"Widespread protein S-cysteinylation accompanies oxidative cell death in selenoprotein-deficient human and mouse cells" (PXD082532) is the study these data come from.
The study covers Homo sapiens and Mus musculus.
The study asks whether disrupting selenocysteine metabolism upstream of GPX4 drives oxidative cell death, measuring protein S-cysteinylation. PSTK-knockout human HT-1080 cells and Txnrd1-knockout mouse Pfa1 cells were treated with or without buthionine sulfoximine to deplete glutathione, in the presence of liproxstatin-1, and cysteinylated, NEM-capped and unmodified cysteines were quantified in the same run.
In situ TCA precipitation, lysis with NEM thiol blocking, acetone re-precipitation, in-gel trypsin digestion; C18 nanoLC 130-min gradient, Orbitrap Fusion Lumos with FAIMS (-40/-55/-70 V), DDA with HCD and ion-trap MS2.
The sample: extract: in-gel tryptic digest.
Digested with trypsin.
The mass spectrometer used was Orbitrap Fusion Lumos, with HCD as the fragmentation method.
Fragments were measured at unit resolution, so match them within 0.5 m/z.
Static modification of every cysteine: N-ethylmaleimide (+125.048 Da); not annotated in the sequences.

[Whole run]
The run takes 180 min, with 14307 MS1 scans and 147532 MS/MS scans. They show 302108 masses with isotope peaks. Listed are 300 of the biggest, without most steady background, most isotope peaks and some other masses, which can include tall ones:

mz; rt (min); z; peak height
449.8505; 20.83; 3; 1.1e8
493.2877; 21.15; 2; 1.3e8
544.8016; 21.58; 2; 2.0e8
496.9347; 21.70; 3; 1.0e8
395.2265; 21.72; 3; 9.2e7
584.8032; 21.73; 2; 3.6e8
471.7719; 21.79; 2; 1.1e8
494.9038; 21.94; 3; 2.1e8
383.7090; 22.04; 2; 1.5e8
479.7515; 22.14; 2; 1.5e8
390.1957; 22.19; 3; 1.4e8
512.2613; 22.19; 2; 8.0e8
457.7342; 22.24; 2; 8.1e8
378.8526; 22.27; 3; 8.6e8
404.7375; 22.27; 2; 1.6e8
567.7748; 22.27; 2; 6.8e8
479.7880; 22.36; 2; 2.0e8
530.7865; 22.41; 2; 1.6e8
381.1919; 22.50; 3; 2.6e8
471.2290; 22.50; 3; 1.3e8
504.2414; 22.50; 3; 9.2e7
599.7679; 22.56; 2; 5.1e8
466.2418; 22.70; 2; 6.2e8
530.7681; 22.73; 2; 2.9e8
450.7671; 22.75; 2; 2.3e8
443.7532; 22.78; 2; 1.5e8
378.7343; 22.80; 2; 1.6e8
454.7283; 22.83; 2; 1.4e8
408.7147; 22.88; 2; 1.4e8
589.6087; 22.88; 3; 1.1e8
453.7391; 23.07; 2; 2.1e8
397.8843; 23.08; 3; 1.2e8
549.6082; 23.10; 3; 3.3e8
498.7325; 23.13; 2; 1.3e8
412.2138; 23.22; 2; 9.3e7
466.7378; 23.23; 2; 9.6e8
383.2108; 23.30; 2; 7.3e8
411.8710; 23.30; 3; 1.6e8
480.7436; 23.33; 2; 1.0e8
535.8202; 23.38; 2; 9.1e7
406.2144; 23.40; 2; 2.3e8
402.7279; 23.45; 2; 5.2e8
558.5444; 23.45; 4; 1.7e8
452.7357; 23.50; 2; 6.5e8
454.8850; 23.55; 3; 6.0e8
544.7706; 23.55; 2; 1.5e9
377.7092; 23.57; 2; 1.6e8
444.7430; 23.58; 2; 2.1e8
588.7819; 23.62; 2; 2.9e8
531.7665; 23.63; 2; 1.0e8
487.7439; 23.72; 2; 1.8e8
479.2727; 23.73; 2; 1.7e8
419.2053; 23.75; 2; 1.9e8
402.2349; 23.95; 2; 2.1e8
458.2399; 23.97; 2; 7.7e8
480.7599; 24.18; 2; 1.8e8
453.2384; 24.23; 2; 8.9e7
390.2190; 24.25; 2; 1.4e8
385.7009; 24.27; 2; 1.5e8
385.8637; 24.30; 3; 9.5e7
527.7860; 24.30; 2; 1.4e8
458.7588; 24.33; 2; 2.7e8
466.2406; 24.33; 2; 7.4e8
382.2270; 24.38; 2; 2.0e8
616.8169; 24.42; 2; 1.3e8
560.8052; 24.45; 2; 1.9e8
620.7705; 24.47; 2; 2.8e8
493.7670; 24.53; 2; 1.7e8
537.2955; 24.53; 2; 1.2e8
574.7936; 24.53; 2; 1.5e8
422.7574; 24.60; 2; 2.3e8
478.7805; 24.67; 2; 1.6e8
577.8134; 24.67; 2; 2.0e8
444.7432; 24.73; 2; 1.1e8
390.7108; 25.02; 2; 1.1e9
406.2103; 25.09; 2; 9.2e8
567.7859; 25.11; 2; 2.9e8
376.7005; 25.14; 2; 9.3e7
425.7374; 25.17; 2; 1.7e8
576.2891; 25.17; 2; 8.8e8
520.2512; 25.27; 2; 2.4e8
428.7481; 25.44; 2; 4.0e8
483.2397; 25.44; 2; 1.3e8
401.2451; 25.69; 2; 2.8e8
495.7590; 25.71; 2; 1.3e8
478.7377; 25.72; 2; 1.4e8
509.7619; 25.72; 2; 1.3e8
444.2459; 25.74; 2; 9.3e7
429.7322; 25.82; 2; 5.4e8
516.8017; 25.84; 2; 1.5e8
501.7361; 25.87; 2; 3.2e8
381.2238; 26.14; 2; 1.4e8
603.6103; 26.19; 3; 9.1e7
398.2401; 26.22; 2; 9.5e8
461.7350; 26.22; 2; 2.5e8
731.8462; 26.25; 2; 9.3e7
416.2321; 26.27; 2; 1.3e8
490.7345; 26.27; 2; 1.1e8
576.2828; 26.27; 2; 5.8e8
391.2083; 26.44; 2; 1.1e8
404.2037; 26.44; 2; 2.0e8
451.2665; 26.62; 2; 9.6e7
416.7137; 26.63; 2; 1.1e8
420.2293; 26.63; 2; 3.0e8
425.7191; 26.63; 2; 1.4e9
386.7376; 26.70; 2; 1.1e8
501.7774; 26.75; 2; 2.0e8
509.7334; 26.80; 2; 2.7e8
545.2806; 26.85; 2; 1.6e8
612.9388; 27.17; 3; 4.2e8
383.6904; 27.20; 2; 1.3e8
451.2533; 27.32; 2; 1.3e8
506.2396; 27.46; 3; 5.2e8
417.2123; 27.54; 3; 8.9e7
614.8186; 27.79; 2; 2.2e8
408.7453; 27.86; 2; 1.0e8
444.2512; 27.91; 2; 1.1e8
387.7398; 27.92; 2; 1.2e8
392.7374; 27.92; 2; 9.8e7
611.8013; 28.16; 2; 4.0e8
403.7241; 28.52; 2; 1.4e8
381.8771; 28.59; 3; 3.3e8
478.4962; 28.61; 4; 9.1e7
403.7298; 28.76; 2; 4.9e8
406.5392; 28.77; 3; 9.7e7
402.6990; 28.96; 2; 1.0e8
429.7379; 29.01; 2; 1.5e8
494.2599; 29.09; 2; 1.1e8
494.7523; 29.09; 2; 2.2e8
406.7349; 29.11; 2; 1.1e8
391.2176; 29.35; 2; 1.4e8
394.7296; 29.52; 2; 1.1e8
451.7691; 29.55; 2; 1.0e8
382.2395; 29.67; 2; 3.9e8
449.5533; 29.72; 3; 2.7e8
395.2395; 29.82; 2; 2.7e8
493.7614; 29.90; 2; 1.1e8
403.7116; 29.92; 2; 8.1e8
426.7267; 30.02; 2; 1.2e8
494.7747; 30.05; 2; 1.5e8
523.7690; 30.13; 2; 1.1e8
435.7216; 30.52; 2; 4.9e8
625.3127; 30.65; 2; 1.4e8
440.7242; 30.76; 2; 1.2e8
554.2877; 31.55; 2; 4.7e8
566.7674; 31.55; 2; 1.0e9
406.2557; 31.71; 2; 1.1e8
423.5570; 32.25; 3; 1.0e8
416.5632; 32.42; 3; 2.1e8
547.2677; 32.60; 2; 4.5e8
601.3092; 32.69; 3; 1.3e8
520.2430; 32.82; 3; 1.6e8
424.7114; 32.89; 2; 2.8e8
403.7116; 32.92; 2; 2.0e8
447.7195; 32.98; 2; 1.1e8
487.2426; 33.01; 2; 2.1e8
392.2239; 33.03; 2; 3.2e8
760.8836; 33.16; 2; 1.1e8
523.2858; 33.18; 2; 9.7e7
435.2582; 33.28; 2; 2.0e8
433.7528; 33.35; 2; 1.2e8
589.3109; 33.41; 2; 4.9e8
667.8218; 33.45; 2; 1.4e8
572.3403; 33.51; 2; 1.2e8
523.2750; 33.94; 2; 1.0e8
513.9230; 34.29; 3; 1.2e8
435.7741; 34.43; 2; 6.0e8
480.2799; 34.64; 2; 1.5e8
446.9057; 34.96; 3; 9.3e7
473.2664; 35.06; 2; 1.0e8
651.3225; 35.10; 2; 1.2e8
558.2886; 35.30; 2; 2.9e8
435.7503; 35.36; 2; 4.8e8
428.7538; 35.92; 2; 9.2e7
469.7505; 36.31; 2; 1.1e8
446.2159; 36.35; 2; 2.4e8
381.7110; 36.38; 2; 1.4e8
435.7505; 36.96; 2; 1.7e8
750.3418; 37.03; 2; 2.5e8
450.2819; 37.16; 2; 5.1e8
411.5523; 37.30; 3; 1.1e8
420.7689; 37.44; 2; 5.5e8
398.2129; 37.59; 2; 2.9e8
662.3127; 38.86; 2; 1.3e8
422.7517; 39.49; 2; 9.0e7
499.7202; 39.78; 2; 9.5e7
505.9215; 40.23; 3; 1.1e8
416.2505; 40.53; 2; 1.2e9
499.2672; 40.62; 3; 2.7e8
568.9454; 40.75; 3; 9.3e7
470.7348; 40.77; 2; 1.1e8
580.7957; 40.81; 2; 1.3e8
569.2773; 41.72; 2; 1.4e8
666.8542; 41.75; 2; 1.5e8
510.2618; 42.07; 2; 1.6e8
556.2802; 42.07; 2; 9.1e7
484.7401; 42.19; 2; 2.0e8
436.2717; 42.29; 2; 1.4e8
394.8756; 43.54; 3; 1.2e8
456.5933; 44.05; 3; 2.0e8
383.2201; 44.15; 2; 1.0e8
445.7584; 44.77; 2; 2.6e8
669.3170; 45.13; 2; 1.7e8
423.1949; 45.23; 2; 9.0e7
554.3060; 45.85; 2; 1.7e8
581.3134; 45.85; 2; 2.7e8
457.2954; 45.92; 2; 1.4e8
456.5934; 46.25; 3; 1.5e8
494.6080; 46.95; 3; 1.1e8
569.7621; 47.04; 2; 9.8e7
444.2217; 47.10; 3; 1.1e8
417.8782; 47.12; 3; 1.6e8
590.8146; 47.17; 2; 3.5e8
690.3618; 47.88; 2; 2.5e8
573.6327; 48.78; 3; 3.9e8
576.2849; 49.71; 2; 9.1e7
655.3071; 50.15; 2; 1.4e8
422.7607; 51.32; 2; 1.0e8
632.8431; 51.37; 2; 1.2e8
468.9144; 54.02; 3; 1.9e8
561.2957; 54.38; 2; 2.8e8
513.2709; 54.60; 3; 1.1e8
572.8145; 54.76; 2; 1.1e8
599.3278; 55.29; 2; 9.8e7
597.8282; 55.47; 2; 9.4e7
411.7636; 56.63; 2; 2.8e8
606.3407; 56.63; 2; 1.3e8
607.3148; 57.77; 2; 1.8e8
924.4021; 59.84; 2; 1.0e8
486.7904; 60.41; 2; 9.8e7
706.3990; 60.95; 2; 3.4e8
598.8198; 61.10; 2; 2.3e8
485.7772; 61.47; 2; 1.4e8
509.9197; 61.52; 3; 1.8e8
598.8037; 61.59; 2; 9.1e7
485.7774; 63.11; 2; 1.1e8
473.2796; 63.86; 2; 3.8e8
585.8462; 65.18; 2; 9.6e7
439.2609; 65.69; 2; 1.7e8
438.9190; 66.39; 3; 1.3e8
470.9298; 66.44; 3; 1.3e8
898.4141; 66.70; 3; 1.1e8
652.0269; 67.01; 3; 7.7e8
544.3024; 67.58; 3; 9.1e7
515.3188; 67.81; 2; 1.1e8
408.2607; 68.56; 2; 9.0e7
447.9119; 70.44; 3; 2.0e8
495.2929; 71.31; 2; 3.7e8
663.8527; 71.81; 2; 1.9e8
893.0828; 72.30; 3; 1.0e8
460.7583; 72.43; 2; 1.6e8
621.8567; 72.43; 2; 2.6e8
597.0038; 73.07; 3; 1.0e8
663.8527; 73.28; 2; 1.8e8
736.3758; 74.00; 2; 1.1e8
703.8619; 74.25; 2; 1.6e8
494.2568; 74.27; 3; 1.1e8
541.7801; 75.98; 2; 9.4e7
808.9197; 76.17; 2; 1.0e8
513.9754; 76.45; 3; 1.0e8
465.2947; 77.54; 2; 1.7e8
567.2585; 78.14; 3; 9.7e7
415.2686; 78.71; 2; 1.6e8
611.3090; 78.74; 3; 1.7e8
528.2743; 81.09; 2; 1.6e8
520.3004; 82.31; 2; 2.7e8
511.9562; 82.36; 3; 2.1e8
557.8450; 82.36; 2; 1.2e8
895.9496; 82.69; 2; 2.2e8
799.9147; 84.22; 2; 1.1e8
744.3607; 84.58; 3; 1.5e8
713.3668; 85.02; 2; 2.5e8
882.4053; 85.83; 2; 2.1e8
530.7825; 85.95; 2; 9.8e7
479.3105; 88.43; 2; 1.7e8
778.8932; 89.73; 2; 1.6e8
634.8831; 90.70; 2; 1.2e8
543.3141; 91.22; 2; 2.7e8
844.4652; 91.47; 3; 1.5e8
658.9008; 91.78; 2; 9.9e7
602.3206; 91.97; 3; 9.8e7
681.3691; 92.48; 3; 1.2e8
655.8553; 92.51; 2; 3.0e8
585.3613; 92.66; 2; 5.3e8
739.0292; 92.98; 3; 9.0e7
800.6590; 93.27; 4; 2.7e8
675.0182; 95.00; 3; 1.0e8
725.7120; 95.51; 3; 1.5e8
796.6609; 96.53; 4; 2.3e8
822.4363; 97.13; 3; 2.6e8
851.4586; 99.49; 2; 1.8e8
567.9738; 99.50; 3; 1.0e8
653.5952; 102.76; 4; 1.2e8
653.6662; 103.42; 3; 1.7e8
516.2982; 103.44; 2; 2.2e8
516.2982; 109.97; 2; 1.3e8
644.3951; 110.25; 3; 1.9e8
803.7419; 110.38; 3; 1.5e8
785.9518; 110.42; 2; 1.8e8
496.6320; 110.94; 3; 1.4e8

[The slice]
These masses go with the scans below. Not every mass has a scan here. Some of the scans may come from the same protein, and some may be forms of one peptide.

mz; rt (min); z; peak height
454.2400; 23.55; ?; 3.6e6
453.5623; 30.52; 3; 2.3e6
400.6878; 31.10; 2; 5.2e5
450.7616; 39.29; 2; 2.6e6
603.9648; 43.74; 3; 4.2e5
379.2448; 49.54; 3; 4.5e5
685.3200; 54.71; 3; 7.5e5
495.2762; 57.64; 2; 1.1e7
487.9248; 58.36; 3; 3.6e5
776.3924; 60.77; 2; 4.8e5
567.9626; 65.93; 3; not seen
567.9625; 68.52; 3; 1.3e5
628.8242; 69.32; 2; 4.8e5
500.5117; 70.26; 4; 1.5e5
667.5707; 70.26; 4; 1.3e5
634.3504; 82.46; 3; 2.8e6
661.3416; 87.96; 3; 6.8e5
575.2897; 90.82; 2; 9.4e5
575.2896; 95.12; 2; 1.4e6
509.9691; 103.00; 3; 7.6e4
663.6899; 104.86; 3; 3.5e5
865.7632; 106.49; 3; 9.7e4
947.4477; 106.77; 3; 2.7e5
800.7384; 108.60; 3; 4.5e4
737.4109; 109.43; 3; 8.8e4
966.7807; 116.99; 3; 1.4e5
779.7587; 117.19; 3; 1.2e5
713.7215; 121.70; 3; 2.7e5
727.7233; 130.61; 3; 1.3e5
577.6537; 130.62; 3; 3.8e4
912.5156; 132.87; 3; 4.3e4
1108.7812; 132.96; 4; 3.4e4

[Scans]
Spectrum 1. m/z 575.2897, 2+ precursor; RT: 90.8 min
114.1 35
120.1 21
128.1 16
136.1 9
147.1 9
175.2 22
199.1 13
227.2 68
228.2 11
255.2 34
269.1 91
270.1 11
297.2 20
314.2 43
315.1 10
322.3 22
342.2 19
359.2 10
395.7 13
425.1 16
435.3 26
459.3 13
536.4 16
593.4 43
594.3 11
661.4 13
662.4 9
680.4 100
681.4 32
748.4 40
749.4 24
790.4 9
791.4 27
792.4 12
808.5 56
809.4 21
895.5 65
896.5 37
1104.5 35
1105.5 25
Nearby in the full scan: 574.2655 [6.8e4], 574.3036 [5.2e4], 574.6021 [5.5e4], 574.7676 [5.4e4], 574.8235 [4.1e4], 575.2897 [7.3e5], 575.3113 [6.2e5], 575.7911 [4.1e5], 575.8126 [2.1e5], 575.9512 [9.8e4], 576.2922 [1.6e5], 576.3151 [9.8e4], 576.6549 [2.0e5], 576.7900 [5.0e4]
Annotated peaks: 120.1: immonium F | 175.2: y1 | 269.1: y4++ | 297.2: y5++ | 314.2: a2 | 322.3: y2 | 342.2: b2 | 395.7: y7-H2O++ | 435.3: y3 | 536.4: y4 | 593.4: y5 | 594.3: y5 M+1 | 680.4: y6 | 681.4: y6 M+1 | 790.4: y7-H2O | 791.4: y7-NH3 | 792.4: y7-NH3 M+1 | 808.5: y7 | 809.4: y7 M+1
Peptide candidates:
  CLQSGTLFR (confidence 0.99)

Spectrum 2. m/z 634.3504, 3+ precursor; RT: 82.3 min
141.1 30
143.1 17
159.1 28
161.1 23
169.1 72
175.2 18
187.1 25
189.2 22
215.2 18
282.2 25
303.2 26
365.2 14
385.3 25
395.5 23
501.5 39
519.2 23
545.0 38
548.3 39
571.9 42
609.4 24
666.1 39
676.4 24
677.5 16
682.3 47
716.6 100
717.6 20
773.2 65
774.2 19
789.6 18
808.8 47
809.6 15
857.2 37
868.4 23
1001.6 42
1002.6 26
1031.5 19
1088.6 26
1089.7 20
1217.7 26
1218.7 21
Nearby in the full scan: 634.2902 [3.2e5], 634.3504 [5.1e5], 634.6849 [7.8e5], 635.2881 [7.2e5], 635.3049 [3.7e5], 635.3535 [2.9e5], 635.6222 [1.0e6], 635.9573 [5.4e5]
Annotated peaks: 161.1: a2 | 175.2: y1 | 189.2: b2 | 385.3: y3 | 395.5: y6++ | 501.5: y8++ | 545.0: y9++ | 548.3: y4 | 571.9: y15+++ | 609.4: y10++ | 666.1: y11++ | 676.4: y5 | 716.6: y12++ | 773.2: y13++ | 789.6: y6 | 808.8: y14++ | 857.2: y15++ | 1001.6: y8 | 1002.6: y8 M+1 | 1088.6: y9 | 1089.7: y9 M+1 | 1217.7: y10 | 1218.7: y10 M+1
Peptide candidates:
  STPAITLESPDIKYPLR (confidence 0.99)

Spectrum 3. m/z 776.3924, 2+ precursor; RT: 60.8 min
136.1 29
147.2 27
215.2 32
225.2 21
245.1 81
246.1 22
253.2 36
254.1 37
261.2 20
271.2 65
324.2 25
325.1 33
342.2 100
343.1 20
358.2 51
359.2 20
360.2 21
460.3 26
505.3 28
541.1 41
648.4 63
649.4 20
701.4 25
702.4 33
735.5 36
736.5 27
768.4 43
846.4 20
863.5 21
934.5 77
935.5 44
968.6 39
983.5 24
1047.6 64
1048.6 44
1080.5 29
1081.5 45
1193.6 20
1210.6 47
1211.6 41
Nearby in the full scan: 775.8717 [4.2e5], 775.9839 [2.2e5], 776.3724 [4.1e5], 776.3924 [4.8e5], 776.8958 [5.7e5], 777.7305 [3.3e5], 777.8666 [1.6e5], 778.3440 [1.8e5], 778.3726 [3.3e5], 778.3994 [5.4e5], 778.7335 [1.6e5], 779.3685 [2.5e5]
Annotated peaks: 136.1: immonium Y | 147.2: y1 | 253.2: b2-H2O | 254.1: b2-NH3 | 271.2: b2 | 324.2: b3-H2O | 325.1: b3-NH3 | 342.2: b3 | 505.3: b4 | 648.4: y5 | 649.4: y5 M+1 | 735.5: y6 | 846.4: y7-NH3 | 863.5: y7 | 934.5: y8 | 935.5: y8 M+1 | 983.5: b9-H2O | 1047.6: y9 | 1048.6: y9 M+1 | 1193.6: y10-NH3 | 1210.6: y10 | 1211.6: y10 M+1
Peptide candidates:
  (ac)-NNAYLAQSPQLYK (confidence 0.80)

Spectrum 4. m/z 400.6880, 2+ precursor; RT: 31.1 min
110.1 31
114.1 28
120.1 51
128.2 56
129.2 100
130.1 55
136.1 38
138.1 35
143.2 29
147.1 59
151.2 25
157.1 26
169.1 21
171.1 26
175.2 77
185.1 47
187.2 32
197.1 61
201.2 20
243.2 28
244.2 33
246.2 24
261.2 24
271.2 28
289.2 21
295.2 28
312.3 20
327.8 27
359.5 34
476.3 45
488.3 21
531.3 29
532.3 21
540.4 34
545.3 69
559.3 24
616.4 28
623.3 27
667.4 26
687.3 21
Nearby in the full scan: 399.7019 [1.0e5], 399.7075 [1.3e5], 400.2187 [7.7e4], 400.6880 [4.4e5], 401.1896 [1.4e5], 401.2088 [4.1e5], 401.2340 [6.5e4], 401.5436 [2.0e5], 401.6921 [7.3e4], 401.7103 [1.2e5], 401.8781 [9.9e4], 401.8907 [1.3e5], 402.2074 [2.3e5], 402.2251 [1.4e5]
Annotated peaks: no ion series assigned
Peptide candidates: unidentified

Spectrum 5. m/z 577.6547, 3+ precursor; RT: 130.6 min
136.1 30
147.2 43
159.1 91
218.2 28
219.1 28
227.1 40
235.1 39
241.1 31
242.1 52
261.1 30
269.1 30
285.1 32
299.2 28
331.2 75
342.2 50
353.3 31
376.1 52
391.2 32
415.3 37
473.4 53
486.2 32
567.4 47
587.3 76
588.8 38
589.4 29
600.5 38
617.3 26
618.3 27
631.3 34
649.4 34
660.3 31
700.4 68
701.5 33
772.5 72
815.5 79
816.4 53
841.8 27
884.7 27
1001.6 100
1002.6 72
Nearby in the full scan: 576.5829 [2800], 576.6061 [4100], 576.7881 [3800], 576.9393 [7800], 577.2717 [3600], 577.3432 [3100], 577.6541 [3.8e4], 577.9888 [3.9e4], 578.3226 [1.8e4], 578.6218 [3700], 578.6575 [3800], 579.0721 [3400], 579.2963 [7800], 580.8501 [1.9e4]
Annotated peaks: 147.2: y1 | 159.1: immonium W | 218.2: y2 | 242.1: b3 | 331.2: y3 | 473.4: y5 | 587.3: y6 | 589.4: a6 | 617.3: b6 | 631.3: y11++ | 700.4: y7 | 701.5: y7 M+1 | 815.5: y8 | 816.4: y8 M+1 | 1001.6: y9 | 1002.6: y9 M+1
Peptide candidates:
  GALLDFLWDLNAAIAK (confidence 0.99)

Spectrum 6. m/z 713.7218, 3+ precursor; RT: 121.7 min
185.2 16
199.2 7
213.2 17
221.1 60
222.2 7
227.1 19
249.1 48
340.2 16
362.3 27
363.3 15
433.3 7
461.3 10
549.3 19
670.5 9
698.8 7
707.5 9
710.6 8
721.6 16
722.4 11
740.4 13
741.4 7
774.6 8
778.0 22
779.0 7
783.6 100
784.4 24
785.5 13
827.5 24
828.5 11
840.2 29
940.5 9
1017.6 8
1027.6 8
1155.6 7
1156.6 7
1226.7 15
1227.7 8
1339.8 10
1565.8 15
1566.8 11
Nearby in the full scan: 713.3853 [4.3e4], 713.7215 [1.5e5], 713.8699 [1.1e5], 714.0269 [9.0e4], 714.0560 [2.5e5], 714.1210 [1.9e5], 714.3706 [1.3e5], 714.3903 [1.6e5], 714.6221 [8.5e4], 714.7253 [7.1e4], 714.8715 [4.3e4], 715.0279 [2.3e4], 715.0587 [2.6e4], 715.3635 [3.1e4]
Annotated peaks: 221.1: a2 | 249.1: b2 | 362.3: b3 | 433.3: a4 | 461.3: b4 | 549.3: y4 | 670.5: y11++ | 774.6: y13-H2O++ | 783.6: y13++ | 840.2: y14++ | 1027.6: y8 | 1155.6: y9 | 1226.7: y10 | 1227.7: y10 M+1 | 1339.8: y11 | 1565.8: y13 | 1566.8: y13 M+1
Peptide candidates:
  TFLVIPELAQELHVWTDK (confidence 0.99)

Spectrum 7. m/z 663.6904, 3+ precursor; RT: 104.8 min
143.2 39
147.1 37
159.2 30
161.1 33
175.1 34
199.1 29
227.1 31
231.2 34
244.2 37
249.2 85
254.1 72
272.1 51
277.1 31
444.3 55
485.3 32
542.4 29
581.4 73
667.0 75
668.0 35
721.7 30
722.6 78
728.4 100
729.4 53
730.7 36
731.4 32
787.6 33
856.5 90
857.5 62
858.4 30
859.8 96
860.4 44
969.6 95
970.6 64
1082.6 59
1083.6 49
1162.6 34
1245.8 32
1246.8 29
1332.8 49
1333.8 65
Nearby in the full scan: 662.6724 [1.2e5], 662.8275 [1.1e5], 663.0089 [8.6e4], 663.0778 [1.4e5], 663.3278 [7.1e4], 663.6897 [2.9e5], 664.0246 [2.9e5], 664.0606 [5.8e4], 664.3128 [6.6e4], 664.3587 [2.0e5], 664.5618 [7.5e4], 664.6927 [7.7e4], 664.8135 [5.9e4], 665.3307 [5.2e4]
Annotated peaks: 175.1: y1 | 244.2: a2 | 254.1: b2-H2O | 272.1: b2 | 444.3: y4 | 485.3: y8++ | 581.4: y5 | 667.0: y11++ | 721.7: y12-H2O++ | 728.4: y6 | 729.4: y6 M+1 | 730.7: y12++ | 787.6: y13++ | 856.5: y7 | 857.5: y7 M+1 | 859.8: y15++ | 969.6: y8 | 970.6: y8 M+1 | 1082.6: y9 | 1083.6: y9 M+1 | 1245.8: y10 | 1246.8: y10 M+1 | 1332.8: y11
Peptide candidates:
  (ac)-TQSGLQSYLLQFHGLVR (confidence 0.80)

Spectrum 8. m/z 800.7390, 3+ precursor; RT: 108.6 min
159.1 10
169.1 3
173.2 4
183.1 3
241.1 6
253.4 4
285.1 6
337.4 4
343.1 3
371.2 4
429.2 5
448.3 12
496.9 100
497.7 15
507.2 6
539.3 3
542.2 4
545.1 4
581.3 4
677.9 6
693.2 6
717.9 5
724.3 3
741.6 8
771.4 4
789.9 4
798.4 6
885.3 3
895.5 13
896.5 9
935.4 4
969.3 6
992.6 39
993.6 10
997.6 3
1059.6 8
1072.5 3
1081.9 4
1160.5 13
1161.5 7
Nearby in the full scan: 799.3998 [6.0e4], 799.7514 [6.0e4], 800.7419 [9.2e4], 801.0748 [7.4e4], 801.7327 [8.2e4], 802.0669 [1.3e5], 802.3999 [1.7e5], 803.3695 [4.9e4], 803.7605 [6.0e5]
Annotated peaks: 159.1: immonium W | 173.2: a2 | 183.1: b2-H2O | 343.1: y3-H2O | 371.2: y7++ | 448.3: y9++ | 496.9: y10++ | 545.1: y5 | 741.6: y7 | 798.4: y8 | 895.5: y9 | 896.5: y9 M+1 | 992.6: y10 | 993.6: y10 M+1 | 997.6: b8-H2O | 1072.5: b9 | 1160.5: y12 | 1161.5: y12 M+1
Peptide candidates:
  SLWSSLCLGPAPAPPGPVSPEGR (confidence 0.90)

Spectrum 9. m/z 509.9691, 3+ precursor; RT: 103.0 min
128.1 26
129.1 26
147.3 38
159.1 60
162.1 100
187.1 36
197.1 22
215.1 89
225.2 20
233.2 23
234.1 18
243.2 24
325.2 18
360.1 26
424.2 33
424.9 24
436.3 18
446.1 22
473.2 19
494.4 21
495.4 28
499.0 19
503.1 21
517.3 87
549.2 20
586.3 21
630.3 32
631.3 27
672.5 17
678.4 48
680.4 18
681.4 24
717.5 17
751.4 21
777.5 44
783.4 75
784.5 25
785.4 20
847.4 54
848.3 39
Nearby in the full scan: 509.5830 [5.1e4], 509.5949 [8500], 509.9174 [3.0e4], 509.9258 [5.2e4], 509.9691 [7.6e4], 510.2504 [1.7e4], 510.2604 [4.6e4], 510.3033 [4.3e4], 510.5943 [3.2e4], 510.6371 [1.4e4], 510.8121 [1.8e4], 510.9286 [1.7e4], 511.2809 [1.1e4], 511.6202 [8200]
Annotated peaks: no ion series assigned
Peptide candidates: not identified

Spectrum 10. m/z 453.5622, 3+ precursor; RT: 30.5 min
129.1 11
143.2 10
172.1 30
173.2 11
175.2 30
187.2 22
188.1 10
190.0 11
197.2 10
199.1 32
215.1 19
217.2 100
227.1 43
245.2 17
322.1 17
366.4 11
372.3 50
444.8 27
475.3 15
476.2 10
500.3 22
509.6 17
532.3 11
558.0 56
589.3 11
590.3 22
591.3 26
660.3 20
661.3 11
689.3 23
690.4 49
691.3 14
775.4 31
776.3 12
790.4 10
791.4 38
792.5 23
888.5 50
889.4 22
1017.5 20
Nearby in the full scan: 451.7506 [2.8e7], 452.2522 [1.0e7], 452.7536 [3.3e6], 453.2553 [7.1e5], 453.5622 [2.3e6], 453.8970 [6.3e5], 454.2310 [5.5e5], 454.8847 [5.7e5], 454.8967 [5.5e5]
Annotated peaks: 175.2: y1 | 217.2: a2 | 227.1: b2-H2O | 245.2: b2 | 372.3: y9+++ | 444.8: y7++ | 500.3: y8-H2O++ | 509.6: y8++ | 532.3: y4 | 558.0: y9++ | 660.3: y5 | 661.3: y5 M+1 | 775.4: y6 | 776.3: y6 M+1 | 888.5: y7 | 889.4: y7 M+1 | 1017.5: y8
Peptide candidates:
  MLPEIDQNKDR (confidence 0.95)

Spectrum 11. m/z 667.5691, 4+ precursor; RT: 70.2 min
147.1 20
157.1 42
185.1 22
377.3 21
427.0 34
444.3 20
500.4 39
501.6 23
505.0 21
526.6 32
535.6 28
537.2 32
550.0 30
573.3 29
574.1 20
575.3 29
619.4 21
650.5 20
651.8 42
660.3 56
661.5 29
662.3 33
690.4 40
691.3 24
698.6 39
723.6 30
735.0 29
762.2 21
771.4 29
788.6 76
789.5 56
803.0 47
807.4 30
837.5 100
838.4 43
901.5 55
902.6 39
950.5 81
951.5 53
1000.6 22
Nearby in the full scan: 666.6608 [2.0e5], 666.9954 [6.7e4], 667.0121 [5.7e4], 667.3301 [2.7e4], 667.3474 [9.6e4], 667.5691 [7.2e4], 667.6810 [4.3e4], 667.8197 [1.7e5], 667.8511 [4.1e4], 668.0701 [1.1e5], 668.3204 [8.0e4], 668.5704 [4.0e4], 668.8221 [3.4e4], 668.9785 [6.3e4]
Annotated peaks: 147.1: y1 | 157.1: a2 | 185.1: b2 | 377.3: y3 | 535.6: b13+++ | 573.3: b14+++ | 575.3: b5 | 619.4: y5 | 690.4: y6 | 698.6: y17+++ | 803.0: b13++ | 837.5: y7 | 838.4: y7 M+1 | 950.5: y8 | 951.5: y8 M+1
Peptide candidates:
  AIM(ox)KDPDDHTVCHLLFANQTEK (confidence 0.99)

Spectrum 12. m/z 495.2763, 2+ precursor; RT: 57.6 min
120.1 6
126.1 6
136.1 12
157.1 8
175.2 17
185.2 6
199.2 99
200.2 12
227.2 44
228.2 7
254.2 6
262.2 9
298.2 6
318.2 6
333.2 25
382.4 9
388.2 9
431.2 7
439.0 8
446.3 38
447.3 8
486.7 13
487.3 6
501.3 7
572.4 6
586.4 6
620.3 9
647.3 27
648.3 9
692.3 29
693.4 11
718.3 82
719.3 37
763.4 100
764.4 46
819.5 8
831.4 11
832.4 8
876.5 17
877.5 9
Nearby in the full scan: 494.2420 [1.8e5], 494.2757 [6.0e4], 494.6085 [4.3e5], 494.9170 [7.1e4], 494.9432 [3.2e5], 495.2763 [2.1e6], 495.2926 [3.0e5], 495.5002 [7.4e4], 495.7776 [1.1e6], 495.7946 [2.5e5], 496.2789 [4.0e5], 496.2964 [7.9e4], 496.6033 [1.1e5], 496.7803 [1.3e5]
Annotated peaks: no ion series assigned
Peptide candidates: none found

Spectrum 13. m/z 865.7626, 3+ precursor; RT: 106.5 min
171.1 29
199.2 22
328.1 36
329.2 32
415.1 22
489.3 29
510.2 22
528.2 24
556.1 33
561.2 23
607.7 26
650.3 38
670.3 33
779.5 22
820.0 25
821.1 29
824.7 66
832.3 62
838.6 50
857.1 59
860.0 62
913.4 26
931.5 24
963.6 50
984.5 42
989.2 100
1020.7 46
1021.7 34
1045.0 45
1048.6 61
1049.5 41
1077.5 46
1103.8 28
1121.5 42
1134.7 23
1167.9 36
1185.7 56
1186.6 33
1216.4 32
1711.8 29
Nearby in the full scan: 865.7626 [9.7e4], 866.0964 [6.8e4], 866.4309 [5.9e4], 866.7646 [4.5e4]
Annotated peaks: 171.1: a2 | 199.2: b2 | 328.1: b3 | 415.1: a4 | 489.3: y4 | 528.2: a5 | 556.1: b5 | 650.3: y11++ | 670.3: b6 | 832.3: y21+++ | 860.0: precursor-H2O+++ | 913.4: y15++ | 963.6: y16++ | 1020.7: y17++ | 1045.0: b18-H2O++ | 1048.6: y9 | 1049.5: y9 M+1 | 1077.5: y18++ | 1134.7: y19++ or b10 | 1185.7: y10 | 1186.6: y10 M+1 | 1711.8: y14
Peptide candidates:
  TPEDLNTIYSYLHGM(ox)EILSNLR (confidence 0.99)

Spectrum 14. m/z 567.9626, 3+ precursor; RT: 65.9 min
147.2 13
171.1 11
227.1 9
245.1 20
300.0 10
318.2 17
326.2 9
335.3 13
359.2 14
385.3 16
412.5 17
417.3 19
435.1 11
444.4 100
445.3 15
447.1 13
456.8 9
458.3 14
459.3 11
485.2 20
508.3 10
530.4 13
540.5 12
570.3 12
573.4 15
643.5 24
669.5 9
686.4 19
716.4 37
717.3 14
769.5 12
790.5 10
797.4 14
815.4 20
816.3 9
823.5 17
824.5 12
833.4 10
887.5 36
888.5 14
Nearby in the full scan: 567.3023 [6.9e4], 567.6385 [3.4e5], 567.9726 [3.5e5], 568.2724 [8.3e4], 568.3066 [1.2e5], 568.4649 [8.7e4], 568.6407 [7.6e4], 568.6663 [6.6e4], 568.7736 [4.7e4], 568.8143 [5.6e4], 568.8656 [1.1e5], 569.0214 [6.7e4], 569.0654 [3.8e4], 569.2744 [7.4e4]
Annotated peaks: 147.2: y1 | 318.2: y3 | 385.3: b3 | 417.3: y4 | 444.4: y8++ | 456.8: b8++ | 530.4: y5 | 573.4: a5 | 643.5: y6 | 716.4: b6 | 717.3: b6 M+1 | 769.5: b14-H2O++ | 790.5: y7 | 797.4: b7-H2O | 815.4: b7 | 816.3: b7 M+1 | 887.5: y8 | 888.5: y8 M+1
Peptide candidates:
  (ac)-VKDTDDVPM(ox)ILVGNK (confidence 0.85)

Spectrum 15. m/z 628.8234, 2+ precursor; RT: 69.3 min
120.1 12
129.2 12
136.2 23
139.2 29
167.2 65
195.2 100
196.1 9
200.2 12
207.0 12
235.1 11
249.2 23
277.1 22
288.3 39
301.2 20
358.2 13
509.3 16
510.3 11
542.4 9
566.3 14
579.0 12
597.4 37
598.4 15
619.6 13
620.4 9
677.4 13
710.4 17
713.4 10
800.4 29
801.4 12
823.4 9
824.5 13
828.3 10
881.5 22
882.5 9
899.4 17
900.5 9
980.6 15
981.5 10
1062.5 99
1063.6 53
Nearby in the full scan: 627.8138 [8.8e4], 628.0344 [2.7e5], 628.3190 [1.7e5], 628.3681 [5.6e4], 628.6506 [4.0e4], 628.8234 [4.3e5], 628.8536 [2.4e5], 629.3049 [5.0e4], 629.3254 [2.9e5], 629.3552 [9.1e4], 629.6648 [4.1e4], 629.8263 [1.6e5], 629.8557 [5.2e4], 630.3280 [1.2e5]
Annotated peaks: no ion series assigned
Peptide candidates: no reliable match

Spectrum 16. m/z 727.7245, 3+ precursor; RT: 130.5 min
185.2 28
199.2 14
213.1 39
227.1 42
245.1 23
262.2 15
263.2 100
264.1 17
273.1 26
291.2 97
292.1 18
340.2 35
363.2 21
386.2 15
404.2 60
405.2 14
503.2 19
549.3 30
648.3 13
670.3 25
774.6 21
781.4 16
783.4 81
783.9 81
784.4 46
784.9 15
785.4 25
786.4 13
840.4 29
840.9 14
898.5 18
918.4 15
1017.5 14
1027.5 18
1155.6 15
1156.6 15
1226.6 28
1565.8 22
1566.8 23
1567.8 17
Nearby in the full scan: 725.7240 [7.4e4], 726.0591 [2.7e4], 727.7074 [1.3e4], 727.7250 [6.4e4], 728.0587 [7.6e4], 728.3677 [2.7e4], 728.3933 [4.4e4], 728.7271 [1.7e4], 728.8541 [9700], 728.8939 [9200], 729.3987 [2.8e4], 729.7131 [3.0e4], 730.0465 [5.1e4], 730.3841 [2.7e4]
Relative to scan 6, the neutral mass is about 42.01 Da heavier. Recurring here: that scan's y4, y8, y9, y10, y11++, y13, y13++ and y14++. Moved by the same mass: scan 6's b2 to 291.2, b3 to 404.2, b4 to 503.2.
Annotated peaks: 245.1: y2-NH3 | 262.2: y2 | 263.2: a2 | 273.1: b2-H2O | 291.2: b2 | 363.2: y3 | 386.2: y9+++ or b3-H2O | 404.2: b3 | 405.2: b3 M+1 | 503.2: b4 | 549.3: y4 | 648.3: y5 | 670.3: y11++ | 774.6: y13-H2O++ | 783.4: y13++ | 785.4: y6 | 786.4: y6 M+1 | 840.4: y14++ | 898.5: y7 | 1027.5: y8 | 1155.6: y9 | 1226.6: y10 | 1565.8: y13 | 1566.8: y13 M+1
Peptide candidates:
  (ac)-TFLVIPELAQELHVWTDK (confidence 0.85)

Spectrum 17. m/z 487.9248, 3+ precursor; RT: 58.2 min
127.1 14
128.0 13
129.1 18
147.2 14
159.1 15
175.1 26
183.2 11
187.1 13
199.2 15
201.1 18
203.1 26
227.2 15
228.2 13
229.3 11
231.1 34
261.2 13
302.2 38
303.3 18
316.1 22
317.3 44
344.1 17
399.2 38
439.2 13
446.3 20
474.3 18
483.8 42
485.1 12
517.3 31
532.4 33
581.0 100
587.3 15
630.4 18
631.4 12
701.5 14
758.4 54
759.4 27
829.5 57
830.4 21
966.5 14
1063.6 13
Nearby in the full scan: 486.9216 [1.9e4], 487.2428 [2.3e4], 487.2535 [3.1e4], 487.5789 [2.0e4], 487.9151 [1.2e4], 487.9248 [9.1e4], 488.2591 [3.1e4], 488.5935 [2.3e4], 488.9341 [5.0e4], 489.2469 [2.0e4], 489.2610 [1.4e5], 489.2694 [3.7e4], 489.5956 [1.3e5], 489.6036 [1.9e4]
Annotated peaks: 175.1: y1 | 203.1: a2 | 231.1: b2 | 302.2: b3 | 317.3: b6++ | 399.2: b4 | 474.3: y4 | 483.8: y10++ | 532.4: y11++ | 581.0: y12++ | 587.3: y5 | 701.5: y7 | 758.4: y8 | 759.4: y8 M+1 | 829.5: y9 | 830.4: y9 M+1 | 966.5: y10 | 1063.6: y11
Peptide candidates:
  (+26)-FGAPPHAGGGIGLER (confidence 0.85)

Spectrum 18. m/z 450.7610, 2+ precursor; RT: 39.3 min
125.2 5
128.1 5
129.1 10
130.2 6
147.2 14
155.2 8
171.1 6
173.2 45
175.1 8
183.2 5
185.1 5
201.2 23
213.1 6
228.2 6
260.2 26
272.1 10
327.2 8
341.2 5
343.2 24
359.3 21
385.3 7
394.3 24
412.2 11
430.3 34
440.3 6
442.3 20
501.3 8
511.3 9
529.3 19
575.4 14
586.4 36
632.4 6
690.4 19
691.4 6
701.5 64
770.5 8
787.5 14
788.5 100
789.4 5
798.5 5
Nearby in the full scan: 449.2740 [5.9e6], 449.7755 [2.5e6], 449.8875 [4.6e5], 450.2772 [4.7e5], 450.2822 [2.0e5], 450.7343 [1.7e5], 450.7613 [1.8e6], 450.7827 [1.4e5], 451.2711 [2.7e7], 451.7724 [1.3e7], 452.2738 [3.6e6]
Annotated peaks: no ion series assigned
Peptide candidates: not identified

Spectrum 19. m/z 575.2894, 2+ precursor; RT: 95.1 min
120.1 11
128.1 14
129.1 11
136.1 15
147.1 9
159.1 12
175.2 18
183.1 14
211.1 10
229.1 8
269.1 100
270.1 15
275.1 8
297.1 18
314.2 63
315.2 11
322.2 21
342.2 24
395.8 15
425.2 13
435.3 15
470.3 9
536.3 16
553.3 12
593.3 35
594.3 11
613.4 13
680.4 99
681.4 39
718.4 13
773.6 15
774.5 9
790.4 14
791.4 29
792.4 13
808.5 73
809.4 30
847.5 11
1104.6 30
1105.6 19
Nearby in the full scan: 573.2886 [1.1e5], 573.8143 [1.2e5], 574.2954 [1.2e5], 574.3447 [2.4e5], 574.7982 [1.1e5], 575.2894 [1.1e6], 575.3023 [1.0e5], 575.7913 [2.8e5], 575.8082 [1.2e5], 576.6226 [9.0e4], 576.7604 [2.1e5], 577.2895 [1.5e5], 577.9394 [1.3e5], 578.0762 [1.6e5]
The same precursor as scan 1, but 4 min later. Recurring here: scan 1's y1, y2, y3, y4, y4++, y5, y6 and y7.
Annotated peaks: 120.1: immonium F | 175.2: y1 | 269.1: y4++ | 314.2: a2 | 322.2: y2 | 342.2: b2 | 395.8: y7-H2O++ | 435.3: y3 | 470.3: b3 | 536.3: y4 | 593.3: y5 | 594.3: y5 M+1 | 680.4: y6 | 681.4: y6 M+1 | 790.4: y7-H2O | 791.4: y7-NH3 | 792.4: y7-NH3 M+1 | 808.5: y7 | 809.4: y7 M+1
Peptide candidates:
  CLQSGTLFR (confidence 0.99)

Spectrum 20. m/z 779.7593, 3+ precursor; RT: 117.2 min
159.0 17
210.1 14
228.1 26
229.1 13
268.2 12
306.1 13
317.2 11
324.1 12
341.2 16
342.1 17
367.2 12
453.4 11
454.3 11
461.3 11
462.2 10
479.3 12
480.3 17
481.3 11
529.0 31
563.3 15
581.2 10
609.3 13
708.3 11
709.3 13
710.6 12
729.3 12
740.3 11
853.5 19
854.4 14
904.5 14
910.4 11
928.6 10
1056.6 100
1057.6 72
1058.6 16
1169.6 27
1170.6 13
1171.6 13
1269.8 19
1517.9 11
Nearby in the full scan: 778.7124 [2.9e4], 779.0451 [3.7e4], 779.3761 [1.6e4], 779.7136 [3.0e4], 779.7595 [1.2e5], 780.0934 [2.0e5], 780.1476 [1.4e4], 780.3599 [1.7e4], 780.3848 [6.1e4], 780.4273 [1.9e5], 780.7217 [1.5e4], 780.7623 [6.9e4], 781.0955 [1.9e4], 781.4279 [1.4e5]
Annotated peaks: 159.0: y3++ | 210.1: b2-H2O | 228.1: b2 | 317.2: y3 | 324.1: b3-H2O | 342.1: b3 | 480.3: y8++ | 529.0: y9++ | 609.3: b6 | 708.3: b7 or y12++ | 729.3: y6 | 740.3: b14++ | 904.5: b9-H2O | 1056.6: y9 | 1057.6: y9 M+1 | 1169.6: y10 | 1170.6: y10 M+1
Peptide candidates:
  (ac)-ANNPGIVLTFVLPTEQFHLGK (confidence 0.85)

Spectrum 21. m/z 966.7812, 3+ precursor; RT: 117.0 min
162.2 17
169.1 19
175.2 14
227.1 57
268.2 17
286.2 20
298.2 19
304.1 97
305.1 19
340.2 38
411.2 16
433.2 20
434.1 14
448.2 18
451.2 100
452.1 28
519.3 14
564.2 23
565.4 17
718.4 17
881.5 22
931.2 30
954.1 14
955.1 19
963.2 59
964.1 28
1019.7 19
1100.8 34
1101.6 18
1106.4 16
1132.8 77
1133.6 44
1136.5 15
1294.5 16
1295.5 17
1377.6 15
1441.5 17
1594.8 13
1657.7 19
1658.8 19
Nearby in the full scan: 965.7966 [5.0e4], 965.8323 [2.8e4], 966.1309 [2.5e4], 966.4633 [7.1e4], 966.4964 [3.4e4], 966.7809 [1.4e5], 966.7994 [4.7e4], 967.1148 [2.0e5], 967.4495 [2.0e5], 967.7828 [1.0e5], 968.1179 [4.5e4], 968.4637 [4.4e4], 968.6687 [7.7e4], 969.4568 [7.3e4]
Annotated peaks: 162.2: a1 | 175.2: y1 | 286.2: b2-H2O | 304.1: b2 | 433.2: b3-H2O | 448.2: y4 | 451.2: b3 | 452.1: b3 M+1 | 564.2: b4 | 954.1: y18-H2O++ | 963.2: y18++ | 1019.7: y19++ | 1106.4: y10 | 1132.8: y21++ | 1294.5: y12 | 1441.5: y13 | 1657.7: y15 | 1658.8: y15 M+1
Peptide candidates:
  (ac)-FNFLAPELPAVSEFSTSETM(ox)GHSADR (confidence 0.35)

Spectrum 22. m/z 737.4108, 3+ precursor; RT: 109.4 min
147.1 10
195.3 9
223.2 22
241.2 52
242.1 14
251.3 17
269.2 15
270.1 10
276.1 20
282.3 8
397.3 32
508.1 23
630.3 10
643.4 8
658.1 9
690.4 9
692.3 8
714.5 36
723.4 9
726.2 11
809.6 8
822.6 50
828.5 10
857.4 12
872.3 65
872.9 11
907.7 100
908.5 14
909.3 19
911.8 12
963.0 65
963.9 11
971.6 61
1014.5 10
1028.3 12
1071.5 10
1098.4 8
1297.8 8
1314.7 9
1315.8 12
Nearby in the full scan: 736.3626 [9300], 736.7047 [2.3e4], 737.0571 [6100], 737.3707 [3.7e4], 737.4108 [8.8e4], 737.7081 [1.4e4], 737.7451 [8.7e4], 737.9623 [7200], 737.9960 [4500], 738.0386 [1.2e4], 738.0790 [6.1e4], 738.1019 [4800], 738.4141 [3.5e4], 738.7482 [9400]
Annotated peaks: 147.1: y1 | 241.2: a2 | 251.3: b2-H2O | 269.2: b2 | 276.1: y2 | 397.3: b3 | 630.3: y5 | 658.1: y11++ | 692.3: b12++ | 714.5: y12++ | 822.6: y14++ | 828.5: y7 | 872.3: y15++ | 907.7: y16++ | 971.6: y17++ | 1028.3: y18++ | 1071.5: y9 | 1314.7: y11
Peptide candidates:
  (ac)-LLQAVTDLGWSRPTLIQEK (confidence 0.80)

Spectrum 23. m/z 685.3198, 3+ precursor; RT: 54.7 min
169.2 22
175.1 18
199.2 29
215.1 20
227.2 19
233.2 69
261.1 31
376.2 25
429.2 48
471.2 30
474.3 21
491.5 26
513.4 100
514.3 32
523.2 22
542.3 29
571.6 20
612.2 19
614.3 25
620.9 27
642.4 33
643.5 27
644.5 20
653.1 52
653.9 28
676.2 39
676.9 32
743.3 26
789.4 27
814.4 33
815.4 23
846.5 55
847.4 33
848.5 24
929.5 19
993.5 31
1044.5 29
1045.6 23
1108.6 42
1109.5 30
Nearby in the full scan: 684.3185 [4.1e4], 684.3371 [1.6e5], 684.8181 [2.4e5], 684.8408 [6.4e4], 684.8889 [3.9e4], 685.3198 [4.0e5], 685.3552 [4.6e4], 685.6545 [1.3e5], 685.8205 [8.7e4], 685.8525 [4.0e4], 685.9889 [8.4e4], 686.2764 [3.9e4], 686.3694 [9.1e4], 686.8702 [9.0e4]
Annotated peaks: 199.2: a2 | 215.1: y4++ | 227.2: b2 | 429.2: y4 | 471.2: b4 | 542.3: b5 | 614.3: y6 | 620.9: b12++ | 743.3: y7 | 814.4: y8
Peptide candidates:
  (ac)-LAEDAPNFDGPAAEGQPGQK (confidence 0.35)

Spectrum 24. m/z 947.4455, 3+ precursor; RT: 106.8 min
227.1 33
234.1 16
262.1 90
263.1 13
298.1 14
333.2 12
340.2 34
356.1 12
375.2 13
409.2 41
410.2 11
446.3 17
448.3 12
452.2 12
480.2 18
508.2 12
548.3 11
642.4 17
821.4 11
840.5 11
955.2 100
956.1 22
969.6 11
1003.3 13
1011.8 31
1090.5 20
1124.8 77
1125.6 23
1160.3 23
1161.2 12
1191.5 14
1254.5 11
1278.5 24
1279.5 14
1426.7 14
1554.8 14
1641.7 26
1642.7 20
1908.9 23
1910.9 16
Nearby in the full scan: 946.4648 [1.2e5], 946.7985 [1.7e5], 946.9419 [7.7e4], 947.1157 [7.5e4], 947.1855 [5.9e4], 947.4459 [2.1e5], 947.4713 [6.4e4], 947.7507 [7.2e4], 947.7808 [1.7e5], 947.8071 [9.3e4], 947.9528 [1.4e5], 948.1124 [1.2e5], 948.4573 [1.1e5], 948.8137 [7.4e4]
Annotated peaks: 234.1: a2 | 262.1: b2 | 409.2: b3 | 410.2: b3 M+1 | 448.3: y4 | 548.3: y15+++ | 642.4: y6 | 821.4: y15++ | 955.2: y18++ | 1003.3: y9 | 1011.8: y19++ | 1090.5: y10 | 1124.8: y21++ | 1160.3: y22++ | 1191.5: y11 | 1278.5: y12 | 1279.5: y12 M+1 | 1554.8: y14 | 1641.7: y15 | 1642.7: y15 M+1 | 1908.9: y18
Peptide candidates:
  FNFLAPELPAVSEFSTSETMGHSADR (confidence 0.99)

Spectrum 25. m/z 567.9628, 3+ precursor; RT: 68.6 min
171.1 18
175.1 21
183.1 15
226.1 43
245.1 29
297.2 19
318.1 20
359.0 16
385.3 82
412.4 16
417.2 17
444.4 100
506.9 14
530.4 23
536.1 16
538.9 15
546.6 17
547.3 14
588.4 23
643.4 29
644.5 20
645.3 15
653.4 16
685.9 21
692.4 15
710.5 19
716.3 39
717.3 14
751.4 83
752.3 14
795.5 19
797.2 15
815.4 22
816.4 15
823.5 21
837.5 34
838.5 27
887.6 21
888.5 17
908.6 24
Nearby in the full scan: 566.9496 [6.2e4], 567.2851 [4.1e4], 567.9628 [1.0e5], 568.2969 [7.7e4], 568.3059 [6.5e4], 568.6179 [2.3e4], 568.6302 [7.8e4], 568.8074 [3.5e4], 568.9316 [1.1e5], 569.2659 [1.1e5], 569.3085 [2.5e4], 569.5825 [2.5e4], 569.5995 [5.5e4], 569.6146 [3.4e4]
Same precursor as scan 14, but 3 min later. Recurring here: scan 14's b3, b6, b7, y3, y4, y6, y8 and y8++.
Annotated peaks: 318.1: y3 | 385.3: b3 | 417.2: y4 | 444.4: y8++ | 530.4: y5 or b9++ | 643.4: y6 | 716.3: b6 | 717.3: b6 M+1 | 815.4: b7 | 887.6: y8
Peptide candidates:
  (ac)-VKDTDDVPM(ox)ILVGNK (confidence 0.80)

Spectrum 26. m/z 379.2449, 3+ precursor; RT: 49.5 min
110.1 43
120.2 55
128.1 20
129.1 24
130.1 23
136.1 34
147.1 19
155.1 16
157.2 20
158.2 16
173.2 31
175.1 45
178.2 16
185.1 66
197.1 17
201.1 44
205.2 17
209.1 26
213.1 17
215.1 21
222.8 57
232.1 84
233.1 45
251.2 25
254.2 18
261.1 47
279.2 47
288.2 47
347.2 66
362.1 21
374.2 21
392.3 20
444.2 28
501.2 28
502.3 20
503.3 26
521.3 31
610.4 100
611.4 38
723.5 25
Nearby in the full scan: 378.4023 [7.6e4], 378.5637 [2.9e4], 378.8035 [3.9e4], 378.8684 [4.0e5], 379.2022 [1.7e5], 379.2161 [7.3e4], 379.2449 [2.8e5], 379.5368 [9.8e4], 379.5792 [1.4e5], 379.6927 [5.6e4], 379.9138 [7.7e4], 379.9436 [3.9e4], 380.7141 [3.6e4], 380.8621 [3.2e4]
Annotated peaks: 129.1: y1-H2O | 147.1: y1 | 185.1: a2 | 213.1: b2 | 362.1: y6++ | 610.4: y5 | 611.4: y5 M+1 | 723.5: y6
Peptide candidates:
  VLAEIPRPLK (confidence 0.65)

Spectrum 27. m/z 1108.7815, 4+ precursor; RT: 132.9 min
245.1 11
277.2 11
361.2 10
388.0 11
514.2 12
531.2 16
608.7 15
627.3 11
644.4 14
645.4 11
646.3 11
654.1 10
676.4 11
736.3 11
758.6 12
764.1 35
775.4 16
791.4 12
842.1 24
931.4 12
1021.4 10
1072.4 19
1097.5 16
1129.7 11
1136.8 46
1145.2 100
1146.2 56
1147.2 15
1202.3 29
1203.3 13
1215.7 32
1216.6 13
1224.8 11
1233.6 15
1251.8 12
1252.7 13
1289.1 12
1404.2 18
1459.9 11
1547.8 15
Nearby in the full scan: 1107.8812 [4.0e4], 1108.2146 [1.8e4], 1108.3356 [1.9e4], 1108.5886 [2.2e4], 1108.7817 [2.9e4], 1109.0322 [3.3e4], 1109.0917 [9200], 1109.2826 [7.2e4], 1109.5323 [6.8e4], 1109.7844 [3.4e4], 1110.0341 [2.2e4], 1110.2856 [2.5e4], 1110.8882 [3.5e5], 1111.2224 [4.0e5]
Annotated peaks: 514.2: b5-NH3 | 531.2: b5 | 627.3: b6-NH3 | 644.4: b6 | 646.3: y5 | 676.4: b12++ | 764.1: y21+++ | 775.4: b7 | 1145.2: y21++ | 1202.3: y22++ | 1215.7: y10 | 1216.6: y10 M+1 | 1251.8: y23++ | 1459.9: y27++ | 1547.8: y14
Peptide candidates:
  GFVNILMTSFLQYISSEVNPPSDETDSSSAPSKEQLEQEK (confidence 0.90)

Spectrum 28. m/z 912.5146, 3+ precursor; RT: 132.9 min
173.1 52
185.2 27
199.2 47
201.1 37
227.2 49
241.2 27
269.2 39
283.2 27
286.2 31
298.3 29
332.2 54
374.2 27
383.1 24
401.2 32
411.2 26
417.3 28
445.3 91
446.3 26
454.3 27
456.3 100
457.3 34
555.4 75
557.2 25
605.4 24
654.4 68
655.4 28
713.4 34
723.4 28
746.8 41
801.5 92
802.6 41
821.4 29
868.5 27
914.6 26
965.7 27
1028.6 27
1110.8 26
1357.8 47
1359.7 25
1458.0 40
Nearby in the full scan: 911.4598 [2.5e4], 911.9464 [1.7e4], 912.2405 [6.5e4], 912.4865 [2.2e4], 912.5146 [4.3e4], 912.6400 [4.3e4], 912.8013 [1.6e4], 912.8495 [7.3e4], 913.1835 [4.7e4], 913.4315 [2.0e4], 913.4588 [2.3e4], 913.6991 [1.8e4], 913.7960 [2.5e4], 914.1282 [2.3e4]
Annotated peaks: 199.2: a2 | 227.2: b2 | 374.2: b3 | 401.2: y7++ | 417.3: a4 | 445.3: b4 | 446.3: b4 M+1 | 456.3: y4 | 457.3: y4 M+1 | 555.4: y5 | 654.4: y6 | 801.5: y7 | 802.6: y7 M+1 | 914.6: y8 | 1028.6: y9 | 1357.8: y11
Peptide candidates:
  IIFALPGNPVSAVVTCNLFVVPALR (confidence 0.90)

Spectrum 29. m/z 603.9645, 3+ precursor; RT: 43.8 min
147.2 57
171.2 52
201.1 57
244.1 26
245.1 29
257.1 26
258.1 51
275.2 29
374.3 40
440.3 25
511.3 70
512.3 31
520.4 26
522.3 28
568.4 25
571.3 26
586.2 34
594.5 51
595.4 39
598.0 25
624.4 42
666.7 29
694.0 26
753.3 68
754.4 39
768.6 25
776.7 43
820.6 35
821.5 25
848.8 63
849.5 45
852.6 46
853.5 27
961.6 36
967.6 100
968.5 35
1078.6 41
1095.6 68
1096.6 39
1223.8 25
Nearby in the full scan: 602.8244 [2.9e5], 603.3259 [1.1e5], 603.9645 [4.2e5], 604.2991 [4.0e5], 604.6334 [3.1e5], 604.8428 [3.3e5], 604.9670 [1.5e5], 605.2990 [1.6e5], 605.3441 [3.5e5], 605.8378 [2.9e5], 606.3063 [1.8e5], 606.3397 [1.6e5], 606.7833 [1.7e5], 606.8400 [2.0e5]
Annotated peaks: 147.2: y1 | 171.2: b2 | 257.1: y2-H2O | 258.1: b3 | 275.2: y2 | 374.3: y3 | 511.3: y4 | 512.3: y4 M+1 | 520.4: b9-H2O++ | 598.0: precursor-H2O+++ | 624.4: y5 | 753.3: y6 | 754.4: y6 M+1 | 768.6: b13++ | 776.7: y12++ | 820.6: y13++ | 848.8: y14++ | 852.6: y7 | 853.5: y7 M+1 | 967.6: y8 | 968.5: y8 M+1 | 1095.6: y9 | 1096.6: y9 M+1 | 1223.8: y10
Peptide candidates:
  IGSCTQQDVELHVQK (confidence 0.99)

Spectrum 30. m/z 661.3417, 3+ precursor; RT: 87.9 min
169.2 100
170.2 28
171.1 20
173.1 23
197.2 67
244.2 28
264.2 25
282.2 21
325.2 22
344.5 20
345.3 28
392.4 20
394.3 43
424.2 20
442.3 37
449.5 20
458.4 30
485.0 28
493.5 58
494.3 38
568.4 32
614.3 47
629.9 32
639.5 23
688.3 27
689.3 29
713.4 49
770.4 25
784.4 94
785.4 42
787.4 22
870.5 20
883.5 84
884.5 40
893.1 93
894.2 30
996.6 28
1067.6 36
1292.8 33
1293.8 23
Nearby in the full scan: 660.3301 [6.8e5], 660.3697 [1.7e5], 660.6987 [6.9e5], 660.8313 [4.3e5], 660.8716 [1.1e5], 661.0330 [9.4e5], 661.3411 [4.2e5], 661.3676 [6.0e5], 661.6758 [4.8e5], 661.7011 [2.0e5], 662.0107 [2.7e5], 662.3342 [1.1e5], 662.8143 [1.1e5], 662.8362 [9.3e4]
Annotated peaks: 282.2: b2-NH3 | 424.2: y4-H2O | 442.3: y4 | 458.4: b7++ | 614.3: y6 | 688.3: b5 | 713.4: y7 | 784.4: y8 | 785.4: y8 M+1 | 787.4: b6 | 883.5: y9 | 884.5: y9 M+1 | 996.6: y10 | 1067.6: y11
Peptide candidates:
  (ac)-QQQFNVQALVAVGDHASK (confidence 0.90)

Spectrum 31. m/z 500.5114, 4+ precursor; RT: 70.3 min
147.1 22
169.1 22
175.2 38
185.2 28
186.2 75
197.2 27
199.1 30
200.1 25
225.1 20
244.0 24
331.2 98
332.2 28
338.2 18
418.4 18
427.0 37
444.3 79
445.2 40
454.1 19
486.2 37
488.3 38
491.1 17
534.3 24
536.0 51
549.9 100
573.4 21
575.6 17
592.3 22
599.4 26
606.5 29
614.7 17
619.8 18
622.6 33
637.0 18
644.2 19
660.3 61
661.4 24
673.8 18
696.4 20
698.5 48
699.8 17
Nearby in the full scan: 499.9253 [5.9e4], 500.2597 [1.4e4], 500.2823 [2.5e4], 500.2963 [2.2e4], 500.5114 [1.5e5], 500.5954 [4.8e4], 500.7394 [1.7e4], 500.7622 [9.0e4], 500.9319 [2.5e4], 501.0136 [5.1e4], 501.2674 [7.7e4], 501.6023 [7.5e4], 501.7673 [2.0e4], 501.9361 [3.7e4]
Annotated peaks: 175.2: y1 | 244.0: b2 or b4++ | 331.2: y3 | 427.0: b7++ | 444.3: y4 | 549.9: b9++ | 573.4: y5 | 606.5: b10++ | 660.3: y6 | 661.4: y6 M+1
Peptide candidates:
  DQDKVHEFVLQSELGVR (confidence 0.99)

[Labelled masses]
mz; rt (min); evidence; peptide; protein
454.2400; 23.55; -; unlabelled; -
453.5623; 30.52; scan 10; MLPEIDQNKDR; EIF4G2
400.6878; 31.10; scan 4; unlabelled; -
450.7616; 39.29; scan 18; unlabelled; -
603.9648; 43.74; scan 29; IGSCTQQDVELHVQK; DARS1
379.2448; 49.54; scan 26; VLAEIPRPLK (uncertain); PPP1R13L, if the peptide is right
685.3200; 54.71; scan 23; (ac)-LAEDAPNFDGPAAEGQPGQK (only a guess); EIF4G2, if the peptide is right
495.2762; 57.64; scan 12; unlabelled; -
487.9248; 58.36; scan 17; (+26)-FGAPPHAGGGIGLER; DARS1
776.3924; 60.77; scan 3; (ac)-NNAYLAQSPQLYK (uncertain); DARS1, if the peptide is right
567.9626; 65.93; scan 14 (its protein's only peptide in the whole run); (ac)-VKDTDDVPM(ox)ILVGNK; RAP1B (or a close relative) (rests on one peptide)
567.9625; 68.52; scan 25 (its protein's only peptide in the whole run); (ac)-VKDTDDVPM(ox)ILVGNK (uncertain); RAP1B (or a close relative), if the peptide is right (rests on one peptide)
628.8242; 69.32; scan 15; unlabelled; -
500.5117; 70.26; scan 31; DQDKVHEFVLQSELGVR; LARS2
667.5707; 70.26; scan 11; AIM(ox)KDPDDHTVCHLLFANQTEK; CYB5R3
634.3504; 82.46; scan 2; STPAITLESPDIKYPLR; CYB5R3
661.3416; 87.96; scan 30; (ac)-QQQFNVQALVAVGDHASK; DARS1
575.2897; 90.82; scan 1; CLQSGTLFR; CAPN1
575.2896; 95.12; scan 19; CLQSGTLFR; CAPN1
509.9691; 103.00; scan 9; unlabelled; -
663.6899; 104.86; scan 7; (ac)-TQSGLQSYLLQFHGLVR (uncertain); PROCR, if the peptide is right
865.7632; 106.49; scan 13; TPEDLNTIYSYLHGM(ox)EILSNLR; RAPGEF6
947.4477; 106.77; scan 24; FNFLAPELPAVSEFSTSETMGHSADR; HADHB
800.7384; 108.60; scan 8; SLWSSLCLGPAPAPPGPVSPEGR; ADPGK
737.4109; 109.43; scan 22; (ac)-LLQAVTDLGWSRPTLIQEK (uncertain); DDX56, if the peptide is right
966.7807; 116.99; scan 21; (ac)-FNFLAPELPAVSEFSTSETM(ox)GHSADR (only a guess); HADHB, if the peptide is right
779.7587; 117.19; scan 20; (ac)-ANNPGIVLTFVLPTEQFHLGK; DDX56
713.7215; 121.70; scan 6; TFLVIPELAQELHVWTDK; NT5C2
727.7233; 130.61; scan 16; (ac)-TFLVIPELAQELHVWTDK; NT5C2
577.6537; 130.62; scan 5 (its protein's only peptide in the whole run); GALLDFLWDLNAAIAK; CMTR2 (rests on one peptide)
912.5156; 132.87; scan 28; IIFALPGNPVSAVVTCNLFVVPALR; GPHN
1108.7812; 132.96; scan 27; GFVNILMTSFLQYISSEVNPPSDETDSSSAPSKEQLEQEK; EIF4G2

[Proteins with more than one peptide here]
- Scans 2 and 11: 2 peptides of NADH-cytochrome b5 reductase 3 (CYB5R3, P00387, Homo sapiens). These scans cover residues 30-46 and 193-214 of its 301 residues.
- Scans 10 and 27: 2 peptides of Eukaryotic translation initiation factor 4 gamma 2 (EIF4G2, P78344, Homo sapiens). These scans cover residues 704-714 and 767-806 of its 907 residues. Scan 23 may belong here too.
- Scans 17, 29 and 30: 3 peptides of Aspartate--tRNA ligase, cytoplasmic (DARS1, P14868, Homo sapiens). These scans cover residues 82-99, 127-141 and 461-475 of its 501 residues. Scan 3 may belong here too.